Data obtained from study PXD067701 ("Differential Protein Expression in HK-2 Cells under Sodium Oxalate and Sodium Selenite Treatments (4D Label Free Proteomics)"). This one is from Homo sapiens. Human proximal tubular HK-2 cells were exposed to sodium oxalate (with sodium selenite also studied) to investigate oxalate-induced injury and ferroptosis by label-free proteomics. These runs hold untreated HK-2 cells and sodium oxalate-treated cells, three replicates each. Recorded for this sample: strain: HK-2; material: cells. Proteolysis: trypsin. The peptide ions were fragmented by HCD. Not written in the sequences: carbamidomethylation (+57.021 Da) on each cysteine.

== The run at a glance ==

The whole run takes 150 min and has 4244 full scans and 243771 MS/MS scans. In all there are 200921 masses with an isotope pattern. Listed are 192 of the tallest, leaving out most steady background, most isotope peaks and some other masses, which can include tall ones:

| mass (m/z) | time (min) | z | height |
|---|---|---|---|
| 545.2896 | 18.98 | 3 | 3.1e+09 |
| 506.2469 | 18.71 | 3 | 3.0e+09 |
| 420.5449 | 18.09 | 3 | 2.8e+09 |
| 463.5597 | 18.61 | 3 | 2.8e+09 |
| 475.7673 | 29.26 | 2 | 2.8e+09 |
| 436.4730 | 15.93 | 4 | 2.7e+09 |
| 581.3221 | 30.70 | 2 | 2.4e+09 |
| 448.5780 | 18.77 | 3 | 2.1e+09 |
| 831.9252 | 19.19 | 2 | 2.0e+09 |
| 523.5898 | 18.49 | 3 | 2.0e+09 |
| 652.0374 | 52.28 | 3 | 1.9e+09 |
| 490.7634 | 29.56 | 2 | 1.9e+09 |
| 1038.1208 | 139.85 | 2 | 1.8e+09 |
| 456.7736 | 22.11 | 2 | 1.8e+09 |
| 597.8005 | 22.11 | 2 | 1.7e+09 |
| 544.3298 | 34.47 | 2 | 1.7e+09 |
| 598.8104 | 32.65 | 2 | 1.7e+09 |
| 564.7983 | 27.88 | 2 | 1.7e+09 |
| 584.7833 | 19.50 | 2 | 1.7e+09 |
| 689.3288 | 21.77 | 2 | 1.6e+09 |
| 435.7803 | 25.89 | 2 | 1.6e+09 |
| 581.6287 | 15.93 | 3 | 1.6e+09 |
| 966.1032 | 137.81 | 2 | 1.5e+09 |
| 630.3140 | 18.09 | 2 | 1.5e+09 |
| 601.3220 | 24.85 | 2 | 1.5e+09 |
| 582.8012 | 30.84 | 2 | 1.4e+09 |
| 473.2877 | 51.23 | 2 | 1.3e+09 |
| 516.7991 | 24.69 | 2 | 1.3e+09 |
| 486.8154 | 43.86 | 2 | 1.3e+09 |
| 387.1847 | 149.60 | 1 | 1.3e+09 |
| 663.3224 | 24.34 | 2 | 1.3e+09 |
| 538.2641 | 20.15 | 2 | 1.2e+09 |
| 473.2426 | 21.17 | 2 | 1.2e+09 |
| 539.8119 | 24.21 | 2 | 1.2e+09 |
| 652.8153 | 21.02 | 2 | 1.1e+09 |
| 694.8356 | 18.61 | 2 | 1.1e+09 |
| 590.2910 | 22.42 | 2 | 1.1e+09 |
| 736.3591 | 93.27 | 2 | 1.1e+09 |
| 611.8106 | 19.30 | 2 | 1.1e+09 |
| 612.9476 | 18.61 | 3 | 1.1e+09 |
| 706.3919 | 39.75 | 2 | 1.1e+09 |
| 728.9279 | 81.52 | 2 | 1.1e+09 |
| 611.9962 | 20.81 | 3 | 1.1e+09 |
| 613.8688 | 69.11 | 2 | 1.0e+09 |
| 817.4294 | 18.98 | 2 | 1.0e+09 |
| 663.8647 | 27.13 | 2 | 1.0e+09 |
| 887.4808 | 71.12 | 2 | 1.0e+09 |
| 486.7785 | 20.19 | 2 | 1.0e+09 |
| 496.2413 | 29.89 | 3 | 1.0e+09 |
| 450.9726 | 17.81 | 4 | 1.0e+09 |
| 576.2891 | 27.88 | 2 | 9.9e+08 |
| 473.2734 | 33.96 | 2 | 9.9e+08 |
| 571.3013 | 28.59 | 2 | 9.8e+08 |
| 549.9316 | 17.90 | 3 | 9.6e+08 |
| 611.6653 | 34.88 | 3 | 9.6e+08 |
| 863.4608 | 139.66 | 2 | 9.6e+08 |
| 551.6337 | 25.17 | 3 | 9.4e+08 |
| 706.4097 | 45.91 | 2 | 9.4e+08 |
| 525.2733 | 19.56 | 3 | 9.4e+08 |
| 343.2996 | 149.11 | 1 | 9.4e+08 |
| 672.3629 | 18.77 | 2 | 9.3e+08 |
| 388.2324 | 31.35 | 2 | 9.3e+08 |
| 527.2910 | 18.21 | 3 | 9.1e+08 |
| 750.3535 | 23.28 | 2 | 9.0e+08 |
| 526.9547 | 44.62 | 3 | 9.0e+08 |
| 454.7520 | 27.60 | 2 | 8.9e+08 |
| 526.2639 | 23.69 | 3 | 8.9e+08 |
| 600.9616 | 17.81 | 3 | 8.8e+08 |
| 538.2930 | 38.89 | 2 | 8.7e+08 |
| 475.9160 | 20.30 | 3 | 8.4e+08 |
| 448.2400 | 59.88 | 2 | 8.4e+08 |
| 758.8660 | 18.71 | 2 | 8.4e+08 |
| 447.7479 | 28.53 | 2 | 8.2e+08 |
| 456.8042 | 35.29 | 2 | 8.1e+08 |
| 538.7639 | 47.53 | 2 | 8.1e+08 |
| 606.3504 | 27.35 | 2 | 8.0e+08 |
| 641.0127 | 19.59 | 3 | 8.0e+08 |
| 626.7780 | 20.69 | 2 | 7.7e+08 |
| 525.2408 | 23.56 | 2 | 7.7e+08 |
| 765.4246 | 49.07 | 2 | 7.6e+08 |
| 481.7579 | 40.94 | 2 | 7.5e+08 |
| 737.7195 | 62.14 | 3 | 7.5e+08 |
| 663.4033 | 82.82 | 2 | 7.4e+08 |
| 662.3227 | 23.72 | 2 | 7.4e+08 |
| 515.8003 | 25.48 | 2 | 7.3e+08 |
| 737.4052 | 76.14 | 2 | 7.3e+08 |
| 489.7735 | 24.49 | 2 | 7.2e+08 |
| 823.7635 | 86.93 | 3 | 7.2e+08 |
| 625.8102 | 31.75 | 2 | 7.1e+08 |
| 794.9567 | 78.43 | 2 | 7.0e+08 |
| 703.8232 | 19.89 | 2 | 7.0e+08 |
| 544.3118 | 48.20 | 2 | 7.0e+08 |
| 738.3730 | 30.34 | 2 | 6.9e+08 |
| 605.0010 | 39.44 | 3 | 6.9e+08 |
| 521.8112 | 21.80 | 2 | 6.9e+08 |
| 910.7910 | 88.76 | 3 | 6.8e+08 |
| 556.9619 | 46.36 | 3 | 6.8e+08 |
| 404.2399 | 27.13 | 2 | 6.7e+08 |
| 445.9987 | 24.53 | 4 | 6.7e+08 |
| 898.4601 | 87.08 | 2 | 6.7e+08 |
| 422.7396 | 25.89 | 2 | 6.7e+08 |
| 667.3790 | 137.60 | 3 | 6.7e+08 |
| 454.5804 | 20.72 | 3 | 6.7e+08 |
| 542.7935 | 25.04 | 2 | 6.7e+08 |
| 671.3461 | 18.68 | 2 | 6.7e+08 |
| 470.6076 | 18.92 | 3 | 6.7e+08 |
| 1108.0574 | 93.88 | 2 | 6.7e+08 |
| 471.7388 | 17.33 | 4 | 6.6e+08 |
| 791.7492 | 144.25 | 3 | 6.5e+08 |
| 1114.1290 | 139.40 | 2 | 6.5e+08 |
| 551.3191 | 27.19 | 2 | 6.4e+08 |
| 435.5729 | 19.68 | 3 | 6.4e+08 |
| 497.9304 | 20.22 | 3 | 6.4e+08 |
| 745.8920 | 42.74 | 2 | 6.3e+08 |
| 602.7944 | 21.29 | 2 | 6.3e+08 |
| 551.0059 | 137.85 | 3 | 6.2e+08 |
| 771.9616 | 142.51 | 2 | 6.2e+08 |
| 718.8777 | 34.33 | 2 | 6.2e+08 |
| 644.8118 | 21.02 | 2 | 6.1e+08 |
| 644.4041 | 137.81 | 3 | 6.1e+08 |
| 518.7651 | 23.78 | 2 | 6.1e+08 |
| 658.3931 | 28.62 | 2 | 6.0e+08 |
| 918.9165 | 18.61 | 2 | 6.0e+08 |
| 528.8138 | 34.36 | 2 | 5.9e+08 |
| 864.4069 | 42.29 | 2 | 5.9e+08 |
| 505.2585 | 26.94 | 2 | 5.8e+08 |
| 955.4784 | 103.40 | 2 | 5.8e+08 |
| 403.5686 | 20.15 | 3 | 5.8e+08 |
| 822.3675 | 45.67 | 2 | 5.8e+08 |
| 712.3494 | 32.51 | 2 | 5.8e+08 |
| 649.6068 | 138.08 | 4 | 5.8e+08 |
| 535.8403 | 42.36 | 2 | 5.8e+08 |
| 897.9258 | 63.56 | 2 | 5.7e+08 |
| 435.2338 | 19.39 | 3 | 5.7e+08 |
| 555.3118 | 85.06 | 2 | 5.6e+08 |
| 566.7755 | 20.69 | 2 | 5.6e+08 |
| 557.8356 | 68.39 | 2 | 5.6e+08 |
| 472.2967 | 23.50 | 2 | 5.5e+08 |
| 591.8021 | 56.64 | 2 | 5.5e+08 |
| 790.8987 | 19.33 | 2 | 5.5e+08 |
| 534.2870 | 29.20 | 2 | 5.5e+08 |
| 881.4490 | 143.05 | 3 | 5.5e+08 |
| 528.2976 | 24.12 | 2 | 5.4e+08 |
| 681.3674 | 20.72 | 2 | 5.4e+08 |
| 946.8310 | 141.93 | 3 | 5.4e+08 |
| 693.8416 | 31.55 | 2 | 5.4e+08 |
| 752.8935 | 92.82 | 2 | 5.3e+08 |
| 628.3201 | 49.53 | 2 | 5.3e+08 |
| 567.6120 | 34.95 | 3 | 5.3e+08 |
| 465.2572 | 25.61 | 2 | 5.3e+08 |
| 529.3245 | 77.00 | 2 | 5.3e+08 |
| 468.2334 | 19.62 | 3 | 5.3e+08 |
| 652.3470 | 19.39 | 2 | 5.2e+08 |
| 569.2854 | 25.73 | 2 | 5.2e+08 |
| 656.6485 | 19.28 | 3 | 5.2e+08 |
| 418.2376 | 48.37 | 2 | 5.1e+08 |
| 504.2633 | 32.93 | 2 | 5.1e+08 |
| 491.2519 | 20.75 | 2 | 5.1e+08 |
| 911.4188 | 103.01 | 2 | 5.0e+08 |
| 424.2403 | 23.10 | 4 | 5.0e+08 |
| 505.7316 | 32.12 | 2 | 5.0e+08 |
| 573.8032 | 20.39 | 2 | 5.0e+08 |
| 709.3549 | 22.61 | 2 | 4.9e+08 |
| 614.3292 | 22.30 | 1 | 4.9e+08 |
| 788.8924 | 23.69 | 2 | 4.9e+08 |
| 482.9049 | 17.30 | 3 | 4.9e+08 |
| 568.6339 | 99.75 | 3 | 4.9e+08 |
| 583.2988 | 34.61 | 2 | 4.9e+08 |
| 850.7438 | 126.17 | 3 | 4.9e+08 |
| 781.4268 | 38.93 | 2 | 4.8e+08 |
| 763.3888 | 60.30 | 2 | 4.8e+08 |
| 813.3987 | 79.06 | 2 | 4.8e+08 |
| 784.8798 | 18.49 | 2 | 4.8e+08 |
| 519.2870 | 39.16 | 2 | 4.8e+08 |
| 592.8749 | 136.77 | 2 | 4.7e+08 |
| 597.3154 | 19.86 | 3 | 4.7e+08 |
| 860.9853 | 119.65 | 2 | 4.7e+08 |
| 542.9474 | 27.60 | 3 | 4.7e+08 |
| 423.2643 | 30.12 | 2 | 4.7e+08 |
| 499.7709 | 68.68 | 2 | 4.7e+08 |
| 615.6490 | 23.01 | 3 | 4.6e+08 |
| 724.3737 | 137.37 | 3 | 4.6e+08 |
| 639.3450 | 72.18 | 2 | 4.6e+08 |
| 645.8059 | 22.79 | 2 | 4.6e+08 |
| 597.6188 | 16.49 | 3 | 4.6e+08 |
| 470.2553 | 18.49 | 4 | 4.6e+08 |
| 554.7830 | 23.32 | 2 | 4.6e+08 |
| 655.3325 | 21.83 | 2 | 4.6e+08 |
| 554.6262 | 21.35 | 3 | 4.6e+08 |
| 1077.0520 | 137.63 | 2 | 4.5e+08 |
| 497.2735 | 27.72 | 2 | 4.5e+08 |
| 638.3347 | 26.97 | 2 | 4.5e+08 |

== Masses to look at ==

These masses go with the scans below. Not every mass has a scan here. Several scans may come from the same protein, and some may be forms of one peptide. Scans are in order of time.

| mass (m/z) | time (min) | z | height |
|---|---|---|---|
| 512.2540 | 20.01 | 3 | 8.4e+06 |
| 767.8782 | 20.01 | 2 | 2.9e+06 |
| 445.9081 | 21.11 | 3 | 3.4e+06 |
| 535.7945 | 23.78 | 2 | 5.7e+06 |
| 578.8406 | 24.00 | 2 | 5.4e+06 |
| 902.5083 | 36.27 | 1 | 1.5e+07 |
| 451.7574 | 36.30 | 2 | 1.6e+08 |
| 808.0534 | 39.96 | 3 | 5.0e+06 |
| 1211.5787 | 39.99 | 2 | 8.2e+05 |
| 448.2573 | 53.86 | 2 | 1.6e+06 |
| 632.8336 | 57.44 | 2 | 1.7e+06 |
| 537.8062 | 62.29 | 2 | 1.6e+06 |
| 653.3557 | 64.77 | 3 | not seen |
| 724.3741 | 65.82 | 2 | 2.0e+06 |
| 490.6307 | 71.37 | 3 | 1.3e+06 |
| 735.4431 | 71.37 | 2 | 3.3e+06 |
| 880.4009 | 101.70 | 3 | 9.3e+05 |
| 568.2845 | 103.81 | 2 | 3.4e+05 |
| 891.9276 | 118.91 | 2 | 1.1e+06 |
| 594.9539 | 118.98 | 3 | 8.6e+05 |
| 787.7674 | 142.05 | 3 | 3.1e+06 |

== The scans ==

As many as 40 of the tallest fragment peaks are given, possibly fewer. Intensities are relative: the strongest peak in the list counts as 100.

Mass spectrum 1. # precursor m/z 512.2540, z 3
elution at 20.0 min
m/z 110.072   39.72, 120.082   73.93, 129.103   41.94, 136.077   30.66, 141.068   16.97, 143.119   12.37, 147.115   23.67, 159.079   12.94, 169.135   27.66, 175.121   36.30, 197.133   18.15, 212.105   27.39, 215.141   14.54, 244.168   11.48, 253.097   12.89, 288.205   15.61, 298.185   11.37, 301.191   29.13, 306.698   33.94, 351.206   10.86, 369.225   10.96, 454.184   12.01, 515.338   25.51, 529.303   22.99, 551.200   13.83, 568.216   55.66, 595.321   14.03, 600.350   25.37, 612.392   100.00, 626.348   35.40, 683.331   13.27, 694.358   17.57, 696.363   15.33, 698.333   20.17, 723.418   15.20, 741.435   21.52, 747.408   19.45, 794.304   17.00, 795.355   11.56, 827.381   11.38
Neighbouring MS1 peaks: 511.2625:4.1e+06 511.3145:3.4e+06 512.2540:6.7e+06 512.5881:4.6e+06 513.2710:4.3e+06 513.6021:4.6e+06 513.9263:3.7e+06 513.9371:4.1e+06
Potential peptides:
- DSNHNPEEPNIIR [99%]
Protein: Erbin (ERBIN, Q96RT1)
Fragment annotation: immonium H at 110.072 | y(1) at 175.121 | y(2) at 288.205 | y(5)-NH3++ at 298.185 | y(5)++ at 306.698 | y(4) at 515.338 | b(5)-NH3 at 551.200 | b(5) at 568.216 | y(5) at 612.392 | y(6)-H2O at 723.418 | y(6) at 741.435 | b(7) at 794.304

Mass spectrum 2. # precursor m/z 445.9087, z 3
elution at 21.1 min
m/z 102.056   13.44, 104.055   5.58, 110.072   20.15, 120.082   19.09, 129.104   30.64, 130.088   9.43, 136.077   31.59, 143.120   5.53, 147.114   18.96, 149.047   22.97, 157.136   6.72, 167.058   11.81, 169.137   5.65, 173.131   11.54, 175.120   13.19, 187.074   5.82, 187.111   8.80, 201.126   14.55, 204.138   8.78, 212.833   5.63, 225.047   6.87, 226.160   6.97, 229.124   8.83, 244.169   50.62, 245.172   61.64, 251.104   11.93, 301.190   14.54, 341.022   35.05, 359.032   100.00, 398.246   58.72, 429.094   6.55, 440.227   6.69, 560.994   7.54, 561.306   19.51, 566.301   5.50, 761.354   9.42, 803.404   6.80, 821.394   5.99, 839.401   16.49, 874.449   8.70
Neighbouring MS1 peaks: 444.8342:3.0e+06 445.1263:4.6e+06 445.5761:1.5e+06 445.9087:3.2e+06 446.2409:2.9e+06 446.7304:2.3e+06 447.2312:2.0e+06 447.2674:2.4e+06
Potential peptides:
- VGSEHSLLDPPGK [65%]
Protein: Erbin (ERBIN, Q96RT1), if the peptide is right
Fragment annotation: immonium E at 102.056 | immonium H at 110.072 | a(2) at 129.104 | y(1)-NH3 at 130.088 | y(1) at 147.114 | y(2) at 204.138 | y(3) at 301.190 | y(4) at 398.246 | prec-NH3+++ at 440.227

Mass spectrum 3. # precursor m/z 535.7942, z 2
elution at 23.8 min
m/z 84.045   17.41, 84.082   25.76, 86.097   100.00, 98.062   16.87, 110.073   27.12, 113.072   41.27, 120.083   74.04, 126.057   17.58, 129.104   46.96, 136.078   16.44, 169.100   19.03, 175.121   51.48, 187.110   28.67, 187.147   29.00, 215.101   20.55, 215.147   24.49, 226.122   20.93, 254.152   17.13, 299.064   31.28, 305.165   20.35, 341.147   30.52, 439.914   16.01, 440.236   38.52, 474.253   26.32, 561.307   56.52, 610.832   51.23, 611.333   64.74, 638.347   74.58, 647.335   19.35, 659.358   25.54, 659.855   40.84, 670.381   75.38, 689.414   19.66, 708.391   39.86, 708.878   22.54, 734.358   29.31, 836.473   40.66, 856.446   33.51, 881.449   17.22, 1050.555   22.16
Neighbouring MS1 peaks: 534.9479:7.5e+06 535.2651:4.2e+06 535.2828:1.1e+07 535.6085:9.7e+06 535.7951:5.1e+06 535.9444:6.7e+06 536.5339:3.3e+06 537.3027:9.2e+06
Potential peptides:
- LTGEPVPMAR [65%]
Protein: Poliovirus receptor (PVR, P15151), if the peptide is right
Fragment annotation: immonium E-H2O at 84.045 | immonium L/I at 86.097 | y(1) at 175.121 | a(2) at 187.147 | b(3)-H2O at 254.152 | y(4) at 474.253 | y(6) at 670.381 | y(8) at 856.446

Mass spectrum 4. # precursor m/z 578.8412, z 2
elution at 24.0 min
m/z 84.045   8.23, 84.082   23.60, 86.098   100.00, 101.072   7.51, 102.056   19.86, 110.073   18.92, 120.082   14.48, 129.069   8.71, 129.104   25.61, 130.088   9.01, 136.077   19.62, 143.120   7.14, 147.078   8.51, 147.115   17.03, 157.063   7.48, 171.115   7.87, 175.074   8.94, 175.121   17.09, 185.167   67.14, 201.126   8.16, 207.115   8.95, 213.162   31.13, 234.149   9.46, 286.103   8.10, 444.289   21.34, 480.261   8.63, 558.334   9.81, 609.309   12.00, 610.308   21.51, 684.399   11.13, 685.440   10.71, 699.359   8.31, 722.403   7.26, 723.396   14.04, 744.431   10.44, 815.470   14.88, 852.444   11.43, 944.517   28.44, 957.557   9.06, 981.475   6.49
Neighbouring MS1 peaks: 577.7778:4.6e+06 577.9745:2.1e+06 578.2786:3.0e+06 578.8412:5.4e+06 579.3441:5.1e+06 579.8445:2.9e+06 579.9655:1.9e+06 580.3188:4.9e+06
Potential peptides:
- IVEASVNPISK [99%]
Protein: Erbin (ERBIN, Q96RT1)
Fragment annotation: immonium E-H2O at 84.045 | immonium K-NH3 at 84.082 | immonium L/I at 86.098 | immonium E at 102.056 | y(1)-H2O at 129.104 | y(1)-NH3 at 130.088 | y(1) at 147.115 | a(2) at 185.167 | int IS at 201.126 | b(2) at 213.162 | y(2) at 234.149 | y(4) at 444.289 | y(5) at 558.334 | y(7) at 744.431 | y(8) at 815.470 | y(9) at 944.517

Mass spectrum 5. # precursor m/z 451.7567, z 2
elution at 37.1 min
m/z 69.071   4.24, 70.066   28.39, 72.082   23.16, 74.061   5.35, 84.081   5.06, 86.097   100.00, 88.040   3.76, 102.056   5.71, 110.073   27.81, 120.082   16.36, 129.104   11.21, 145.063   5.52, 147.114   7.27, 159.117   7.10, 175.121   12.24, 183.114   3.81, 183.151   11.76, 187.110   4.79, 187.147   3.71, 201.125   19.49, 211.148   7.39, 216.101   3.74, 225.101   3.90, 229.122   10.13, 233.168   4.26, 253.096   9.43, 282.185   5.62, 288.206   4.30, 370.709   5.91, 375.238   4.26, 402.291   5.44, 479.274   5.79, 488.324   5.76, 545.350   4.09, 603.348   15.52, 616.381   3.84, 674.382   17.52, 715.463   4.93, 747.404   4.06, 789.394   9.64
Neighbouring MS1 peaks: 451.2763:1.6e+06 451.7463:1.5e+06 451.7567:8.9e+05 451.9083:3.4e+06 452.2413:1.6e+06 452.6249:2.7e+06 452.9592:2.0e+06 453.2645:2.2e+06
Potential peptides:
- DIEGLTVR [99%]
Protein: E3 ubiquitin-protein ligase rififylin (RFFL, Q8WZ73)
Fragment annotation: immonium V at 72.082 | immonium T at 74.061 | immonium L/I at 86.097 | a(1) at 88.040 | immonium E at 102.056 | y(1) at 175.121 | a(2) at 201.125 | b(2) at 229.122 | y(3) at 375.238 | y(4) at 488.324 | y(5) at 545.350 | y(6) at 674.382

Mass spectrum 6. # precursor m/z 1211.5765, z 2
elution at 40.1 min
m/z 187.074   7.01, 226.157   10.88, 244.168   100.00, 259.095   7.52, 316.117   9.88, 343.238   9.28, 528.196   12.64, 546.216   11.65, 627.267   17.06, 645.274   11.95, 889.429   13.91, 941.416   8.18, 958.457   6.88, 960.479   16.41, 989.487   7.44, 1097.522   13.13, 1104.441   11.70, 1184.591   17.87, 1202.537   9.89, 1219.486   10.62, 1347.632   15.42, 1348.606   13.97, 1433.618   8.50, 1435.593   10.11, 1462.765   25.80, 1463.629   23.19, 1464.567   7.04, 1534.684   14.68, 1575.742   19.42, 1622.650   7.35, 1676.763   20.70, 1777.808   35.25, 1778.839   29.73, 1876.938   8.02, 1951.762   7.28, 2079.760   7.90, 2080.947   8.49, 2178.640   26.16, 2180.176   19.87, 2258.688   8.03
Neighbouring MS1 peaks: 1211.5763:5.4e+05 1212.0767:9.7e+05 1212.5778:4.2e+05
Potential peptides:
- GEEETVTTLDYSHCSLEQVPK [99%]
Protein: Erbin (ERBIN, Q96RT1)
Fragment annotation: b(2) at 187.074 | y(2)-H2O at 226.157 | y(2) at 244.168 | int EE at 259.095 | b(3) at 316.117 | y(3) at 343.238 | b(5)-H2O at 528.196 | b(6)-H2O at 627.267 | b(6) at 645.274 | y(15)++ at 889.429 | y(8) at 960.479 | y(17)++ at 989.487 | y(9) at 1097.522 | y(10) at 1184.591 | prec-H2O++ at 1202.537 | y(11) at 1347.632 | y(13) at 1575.742 | b(14) at 1622.650 | y(14) at 1676.763 | y(15) at 1777.808 | y(16) at 1876.938

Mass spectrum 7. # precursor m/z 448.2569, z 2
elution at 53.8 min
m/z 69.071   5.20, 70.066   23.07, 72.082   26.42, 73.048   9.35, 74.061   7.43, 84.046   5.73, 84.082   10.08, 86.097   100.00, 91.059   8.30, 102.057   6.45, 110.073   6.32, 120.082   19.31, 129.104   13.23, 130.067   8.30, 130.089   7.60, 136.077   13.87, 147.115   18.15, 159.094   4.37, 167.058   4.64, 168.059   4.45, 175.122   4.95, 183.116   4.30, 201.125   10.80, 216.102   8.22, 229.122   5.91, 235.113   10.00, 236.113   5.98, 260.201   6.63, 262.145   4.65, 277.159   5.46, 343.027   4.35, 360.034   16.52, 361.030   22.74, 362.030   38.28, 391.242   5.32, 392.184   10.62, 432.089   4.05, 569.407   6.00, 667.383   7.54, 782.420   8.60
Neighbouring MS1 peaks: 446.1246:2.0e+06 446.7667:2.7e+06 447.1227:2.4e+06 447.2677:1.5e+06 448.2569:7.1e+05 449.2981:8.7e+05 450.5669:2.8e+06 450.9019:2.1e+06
Potential peptides:
- IDYLMLK [99%]
Protein: Erbin (ERBIN, Q96RT1)
Fragment annotation: immonium K-NH3 at 84.082 | immonium L/I at 86.097 | y(1)-H2O at 129.104 | y(1)-NH3 at 130.089 | immonium Y at 136.077 | y(1) at 147.115 | a(2) at 201.125 | b(2) at 229.122 | y(2) at 260.201 | y(3) at 391.242 | b(3) at 392.184 | y(5) at 667.383 | y(6) at 782.420

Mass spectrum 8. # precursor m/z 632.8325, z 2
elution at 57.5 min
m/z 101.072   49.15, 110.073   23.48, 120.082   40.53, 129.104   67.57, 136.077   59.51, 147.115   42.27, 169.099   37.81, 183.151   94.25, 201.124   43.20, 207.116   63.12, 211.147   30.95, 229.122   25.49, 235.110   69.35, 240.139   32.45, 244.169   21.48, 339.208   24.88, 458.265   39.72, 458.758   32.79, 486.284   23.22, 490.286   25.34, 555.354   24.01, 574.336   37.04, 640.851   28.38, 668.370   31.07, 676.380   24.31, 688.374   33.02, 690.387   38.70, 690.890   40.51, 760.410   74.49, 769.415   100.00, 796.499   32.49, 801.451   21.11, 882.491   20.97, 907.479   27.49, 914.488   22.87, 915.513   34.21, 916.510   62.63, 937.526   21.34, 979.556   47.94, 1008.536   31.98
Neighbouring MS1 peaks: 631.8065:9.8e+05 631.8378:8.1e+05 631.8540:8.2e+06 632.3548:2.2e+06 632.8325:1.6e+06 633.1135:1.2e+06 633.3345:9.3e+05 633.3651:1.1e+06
Potential peptides:
- GAQTFWSVVNR [80%]
Protein: Huntingtin-interacting protein 1 (HIP1, O00291), if the peptide is right
Fragment annotation: a(2) at 101.072 | immonium F at 120.082 | y(5) at 574.336 | y(6) at 760.410 | y(7) at 907.479 | y(8) at 1008.536

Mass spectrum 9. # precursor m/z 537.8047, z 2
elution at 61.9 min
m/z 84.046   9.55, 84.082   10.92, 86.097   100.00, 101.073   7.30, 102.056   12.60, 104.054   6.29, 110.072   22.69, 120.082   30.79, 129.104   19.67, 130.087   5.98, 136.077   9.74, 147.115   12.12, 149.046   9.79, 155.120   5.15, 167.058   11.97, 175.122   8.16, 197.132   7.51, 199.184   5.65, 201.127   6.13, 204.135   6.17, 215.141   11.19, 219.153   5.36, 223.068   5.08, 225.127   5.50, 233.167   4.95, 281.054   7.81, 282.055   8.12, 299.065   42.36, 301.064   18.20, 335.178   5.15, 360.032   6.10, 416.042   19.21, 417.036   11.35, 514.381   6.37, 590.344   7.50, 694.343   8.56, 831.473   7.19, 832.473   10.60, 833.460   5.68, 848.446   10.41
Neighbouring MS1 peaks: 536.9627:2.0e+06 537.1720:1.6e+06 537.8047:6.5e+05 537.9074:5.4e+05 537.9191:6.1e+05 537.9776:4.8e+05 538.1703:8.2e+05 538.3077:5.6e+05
Potential peptides:
- ELELGVVMGK [90%]
Protein: Oxaloacetate tautomerase FAHD1, mitochondrial (FAHD1, Q6P587)
Fragment annotation: immonium E-H2O at 84.046 | immonium K-NH3 at 84.082 | immonium L/I at 86.097 | a(1) at 102.056 | immonium M at 104.054 | y(1)-H2O at 129.104 | y(1)-NH3 at 130.087 | y(1) at 147.115 | y(2) at 204.135 | a(2) at 215.141 | b(2)-H2O at 225.127 | y(3) at 335.178 | y(6) at 590.344 | y(8) at 832.473

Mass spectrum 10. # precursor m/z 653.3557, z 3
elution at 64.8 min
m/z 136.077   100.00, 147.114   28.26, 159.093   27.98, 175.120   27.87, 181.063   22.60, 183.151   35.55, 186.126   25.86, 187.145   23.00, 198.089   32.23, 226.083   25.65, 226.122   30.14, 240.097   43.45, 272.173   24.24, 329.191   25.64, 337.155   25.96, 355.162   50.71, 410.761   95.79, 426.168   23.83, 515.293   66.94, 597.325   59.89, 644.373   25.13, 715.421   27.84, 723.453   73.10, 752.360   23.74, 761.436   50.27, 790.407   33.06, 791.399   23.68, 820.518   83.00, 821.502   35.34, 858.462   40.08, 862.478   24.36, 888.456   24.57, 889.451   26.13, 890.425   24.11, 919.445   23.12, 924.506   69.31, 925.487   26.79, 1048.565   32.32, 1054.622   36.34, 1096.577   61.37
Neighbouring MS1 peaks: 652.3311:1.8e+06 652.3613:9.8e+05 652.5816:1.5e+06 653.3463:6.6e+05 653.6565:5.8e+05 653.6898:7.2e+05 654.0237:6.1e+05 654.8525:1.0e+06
Potential peptides:
- QNPQIDHASFPPQLLPR [90%]
Protein: Erbin (ERBIN, Q96RT1)
Fragment annotation: y(1) at 175.120 | b(2)-NH3 at 226.083 | y(2) at 272.173 | y(7)++ at 410.761 | y(6) at 723.453 | y(7) at 820.518 | y(15)++ at 858.462 | y(9) at 1054.622

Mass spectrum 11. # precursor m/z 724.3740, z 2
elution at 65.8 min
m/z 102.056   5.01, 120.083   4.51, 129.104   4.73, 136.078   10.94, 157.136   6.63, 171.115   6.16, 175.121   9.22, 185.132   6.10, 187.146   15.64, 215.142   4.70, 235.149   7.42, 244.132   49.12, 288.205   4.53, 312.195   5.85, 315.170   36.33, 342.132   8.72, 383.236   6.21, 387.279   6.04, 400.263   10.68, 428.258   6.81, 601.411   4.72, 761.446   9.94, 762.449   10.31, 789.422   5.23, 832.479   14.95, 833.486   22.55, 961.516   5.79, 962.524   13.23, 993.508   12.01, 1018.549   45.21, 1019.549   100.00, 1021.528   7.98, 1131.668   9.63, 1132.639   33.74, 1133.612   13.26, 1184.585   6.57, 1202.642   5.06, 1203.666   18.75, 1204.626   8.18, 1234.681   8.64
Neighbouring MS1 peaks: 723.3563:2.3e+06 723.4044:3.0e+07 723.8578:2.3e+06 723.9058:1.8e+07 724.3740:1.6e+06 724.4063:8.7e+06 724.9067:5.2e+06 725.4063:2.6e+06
Potential peptides:
- DPELGFSISGGVGGR [90%]
Protein: Erbin (ERBIN, Q96RT1)
Fragment annotation: immonium E at 102.056 | immonium F at 120.083 | y(1) at 175.121 | b(3) at 342.132 | y(9) at 789.422 | y(11) at 993.508

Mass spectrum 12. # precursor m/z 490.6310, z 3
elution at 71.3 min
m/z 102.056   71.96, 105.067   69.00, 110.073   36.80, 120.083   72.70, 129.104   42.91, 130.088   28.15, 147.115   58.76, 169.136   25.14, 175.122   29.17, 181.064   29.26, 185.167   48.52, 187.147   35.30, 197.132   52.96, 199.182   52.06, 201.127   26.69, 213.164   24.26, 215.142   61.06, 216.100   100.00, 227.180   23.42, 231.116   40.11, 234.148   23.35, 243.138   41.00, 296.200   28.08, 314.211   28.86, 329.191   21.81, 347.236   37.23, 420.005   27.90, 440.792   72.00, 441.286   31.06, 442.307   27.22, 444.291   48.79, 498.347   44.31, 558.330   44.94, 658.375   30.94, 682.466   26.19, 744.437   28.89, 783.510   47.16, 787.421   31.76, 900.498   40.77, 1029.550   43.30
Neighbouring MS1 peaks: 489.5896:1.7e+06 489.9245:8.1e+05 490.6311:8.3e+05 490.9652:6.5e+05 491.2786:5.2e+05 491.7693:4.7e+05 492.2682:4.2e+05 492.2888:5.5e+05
Relative to scan 4, this peptide measures about 313.20 Da heavier. The peaks in common include scan 4's y(1), y(2), y(4), y(5) and y(7).
Potential peptides:
- VLTIVEASVNPISK [90%]
Protein: Erbin (ERBIN, Q96RT1)
Fragment annotation: immonium E at 102.056 | y(1)-H2O at 129.104 | y(1)-NH3 at 130.088 | y(1) at 147.115 | a(2) at 185.167 | b(2) at 213.164 | y(2) at 234.148 | b(3)-H2O at 296.200 | b(3) at 314.211 | y(3) at 347.236 | y(4) at 444.291 | y(5) at 558.330 | y(7) at 744.437

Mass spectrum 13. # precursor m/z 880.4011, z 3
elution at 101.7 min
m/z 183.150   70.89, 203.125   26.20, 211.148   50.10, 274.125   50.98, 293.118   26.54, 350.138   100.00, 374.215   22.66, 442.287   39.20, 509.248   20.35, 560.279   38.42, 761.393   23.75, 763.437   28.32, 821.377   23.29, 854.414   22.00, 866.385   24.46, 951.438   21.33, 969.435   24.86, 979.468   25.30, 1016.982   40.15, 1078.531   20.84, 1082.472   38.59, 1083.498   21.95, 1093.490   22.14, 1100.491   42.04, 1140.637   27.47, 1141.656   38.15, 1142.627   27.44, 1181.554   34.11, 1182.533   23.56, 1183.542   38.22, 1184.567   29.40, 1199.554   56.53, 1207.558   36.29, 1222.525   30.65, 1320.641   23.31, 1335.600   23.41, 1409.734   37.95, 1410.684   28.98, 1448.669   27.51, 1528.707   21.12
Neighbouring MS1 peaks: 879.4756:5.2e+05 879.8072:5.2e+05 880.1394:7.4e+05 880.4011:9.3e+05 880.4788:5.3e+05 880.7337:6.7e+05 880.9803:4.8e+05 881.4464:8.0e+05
Potential peptides:
- ICMDSPIDCVLLECGHMVTCTK [90%]
Protein: E3 ubiquitin-protein ligase rififylin (RFFL, Q8WZ73)
Fragment annotation: b(2) at 274.125 | y(4) at 509.248 | y(14)++ at 854.414 | y(17)++ at 1016.982 | y(9) at 1093.490 | y(20)++ at 1183.542 | y(10) at 1222.525 | y(11) at 1335.600 | y(12) at 1448.669 | b(13)-H2O at 1528.707

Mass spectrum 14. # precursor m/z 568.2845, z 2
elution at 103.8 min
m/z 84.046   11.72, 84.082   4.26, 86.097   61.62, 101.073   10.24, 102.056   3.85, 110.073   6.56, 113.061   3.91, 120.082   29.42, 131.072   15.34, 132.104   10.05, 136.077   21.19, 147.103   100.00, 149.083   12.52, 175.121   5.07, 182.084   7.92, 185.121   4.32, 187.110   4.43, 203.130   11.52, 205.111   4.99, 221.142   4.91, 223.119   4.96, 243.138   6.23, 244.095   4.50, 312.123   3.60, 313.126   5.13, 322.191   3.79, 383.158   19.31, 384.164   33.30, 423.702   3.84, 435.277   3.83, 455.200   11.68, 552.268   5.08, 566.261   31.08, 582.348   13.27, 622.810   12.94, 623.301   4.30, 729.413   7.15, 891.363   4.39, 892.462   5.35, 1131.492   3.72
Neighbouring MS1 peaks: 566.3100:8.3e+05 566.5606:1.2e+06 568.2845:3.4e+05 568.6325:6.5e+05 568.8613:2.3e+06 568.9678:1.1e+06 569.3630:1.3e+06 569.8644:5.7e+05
Potential peptides:
- ENYFFIFR [80%]
Protein: RNA polymerase II-associated factor 1 homolog (PAF1, Q8N7H5), if the peptide is right
Fragment annotation: immonium E-H2O at 84.046 | immonium L/I at 86.097 | a(1) at 102.056 | immonium F at 120.082 | immonium Y at 136.077 | y(1) at 175.121 | b(2) at 244.095 | y(2) at 322.191 | y(3) at 435.277 | y(4) at 582.348 | y(5) at 729.413 | y(6) at 892.462

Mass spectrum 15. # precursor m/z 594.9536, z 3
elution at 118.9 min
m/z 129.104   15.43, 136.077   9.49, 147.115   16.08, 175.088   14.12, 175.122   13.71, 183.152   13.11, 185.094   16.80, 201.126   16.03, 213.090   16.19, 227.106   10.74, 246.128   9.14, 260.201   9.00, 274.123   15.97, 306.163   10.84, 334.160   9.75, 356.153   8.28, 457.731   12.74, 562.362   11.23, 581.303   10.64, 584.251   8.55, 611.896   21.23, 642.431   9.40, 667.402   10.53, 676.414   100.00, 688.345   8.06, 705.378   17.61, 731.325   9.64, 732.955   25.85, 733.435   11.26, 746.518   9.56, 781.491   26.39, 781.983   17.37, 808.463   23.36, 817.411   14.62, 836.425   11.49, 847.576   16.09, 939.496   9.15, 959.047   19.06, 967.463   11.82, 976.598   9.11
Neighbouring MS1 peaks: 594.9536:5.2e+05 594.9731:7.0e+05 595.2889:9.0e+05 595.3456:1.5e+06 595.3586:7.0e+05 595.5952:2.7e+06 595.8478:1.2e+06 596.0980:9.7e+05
Potential peptides:
- DTSGAAALEMMSQAMIR [90%]
Protein: RNA polymerase II-associated factor 1 homolog (PAF1, Q8N7H5)
Fragment annotation: y(1) at 175.122 | y(6)-NH3 at 688.345 | y(6) at 705.378 | y(7) at 836.425 | y(8) at 967.463

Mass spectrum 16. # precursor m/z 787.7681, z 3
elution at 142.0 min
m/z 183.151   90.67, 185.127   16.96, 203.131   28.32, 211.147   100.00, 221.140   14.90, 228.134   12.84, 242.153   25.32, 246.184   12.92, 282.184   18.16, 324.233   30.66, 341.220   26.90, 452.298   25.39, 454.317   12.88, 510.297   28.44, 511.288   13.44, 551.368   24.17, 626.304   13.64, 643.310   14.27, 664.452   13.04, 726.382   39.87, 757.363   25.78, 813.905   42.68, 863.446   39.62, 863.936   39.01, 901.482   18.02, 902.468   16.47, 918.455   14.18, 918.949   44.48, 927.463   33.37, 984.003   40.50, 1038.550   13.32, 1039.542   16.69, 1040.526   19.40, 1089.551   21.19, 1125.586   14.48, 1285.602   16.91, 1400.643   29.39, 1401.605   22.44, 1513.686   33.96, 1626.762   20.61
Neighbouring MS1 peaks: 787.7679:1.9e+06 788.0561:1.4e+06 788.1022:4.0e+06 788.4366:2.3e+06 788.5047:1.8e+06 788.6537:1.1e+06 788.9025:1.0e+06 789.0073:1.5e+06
Potential peptides:
- LAPLIQVILDCSHLYDYTVK [99%]
Protein: Huntingtin-interacting protein 1 (HIP1, O00291)
Fragment annotation: int PL-CO at 183.151 | b(2) at 185.127 | int PL at 211.147 | int IQ at 242.153 | y(2) at 246.184 | b(3) at 282.184 | int PLI at 324.233 | int IQV at 341.220 | y(4) at 510.297 | y(10)++ at 643.310 | y(12)++ at 757.363 | y(13)++ at 813.905 | y(14)++ at 863.446 | y(7) at 901.482 | y(15)-H2O++ at 918.455 | y(15)-NH3++ at 918.949 | y(15)++ at 927.463 | y(16)++ at 984.003 | y(8) at 1038.550 | y(17)++ at 1040.526 | y(9) at 1125.586 | y(10) at 1285.602 | y(11) at 1400.643 | y(12) at 1513.686 | y(13) at 1626.762

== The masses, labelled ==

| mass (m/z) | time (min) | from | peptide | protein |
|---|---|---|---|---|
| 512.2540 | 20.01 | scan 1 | DSNHNPEEPNIIR | ERBIN |
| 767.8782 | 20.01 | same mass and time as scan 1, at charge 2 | DSNHNPEEPNIIR | ERBIN |
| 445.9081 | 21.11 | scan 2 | VGSEHSLLDPPGK (uncertain) | ERBIN, if the peptide is right |
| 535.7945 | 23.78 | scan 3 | LTGEPVPMAR (uncertain) | PVR, if the peptide is right |
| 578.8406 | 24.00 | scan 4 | IVEASVNPISK | ERBIN |
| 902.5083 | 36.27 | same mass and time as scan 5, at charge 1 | DIEGLTVR | RFFL |
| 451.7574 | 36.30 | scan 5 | DIEGLTVR | RFFL |
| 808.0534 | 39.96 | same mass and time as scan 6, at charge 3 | GEEETVTTLDYSHCSLEQVPK | ERBIN |
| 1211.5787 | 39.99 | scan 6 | GEEETVTTLDYSHCSLEQVPK | ERBIN |
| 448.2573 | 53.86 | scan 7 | IDYLMLK | ERBIN |
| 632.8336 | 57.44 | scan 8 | GAQTFWSVVNR (uncertain) | HIP1, if the peptide is right |
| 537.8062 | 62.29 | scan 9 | ELELGVVMGK | FAHD1 |
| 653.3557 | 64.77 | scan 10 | QNPQIDHASFPPQLLPR | ERBIN |
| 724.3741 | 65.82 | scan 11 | DPELGFSISGGVGGR | ERBIN |
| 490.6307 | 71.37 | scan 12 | VLTIVEASVNPISK | ERBIN |
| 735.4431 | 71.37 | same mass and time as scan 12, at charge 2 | VLTIVEASVNPISK | ERBIN |
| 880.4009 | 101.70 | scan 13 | ICMDSPIDCVLLECGHMVTCTK | RFFL |
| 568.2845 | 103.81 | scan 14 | ENYFFIFR (uncertain) | PAF1, if the peptide is right |
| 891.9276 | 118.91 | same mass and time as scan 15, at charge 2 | DTSGAAALEMMSQAMIR | PAF1 |
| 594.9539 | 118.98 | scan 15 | DTSGAAALEMMSQAMIR | PAF1 |
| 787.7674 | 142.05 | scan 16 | LAPLIQVILDCSHLYDYTVK | HIP1 |

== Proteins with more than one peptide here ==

- Scans 1, 4, 6, 7, 10, 11 and 12: 7 peptides of Erbin (ERBIN, Q96RT1). These scans cover residues 19-39, 116-129, 947-959, 996-1012, 1291-1297 and 1329-1343 of its 1412 residues. Scan 2 may belong here too.
- Scans 5 and 13: 2 peptides of E3 ubiquitin-protein ligase rififylin (RFFL, Q8WZ73). These scans cover residues 249-256 and 318-339 of its 363 residues.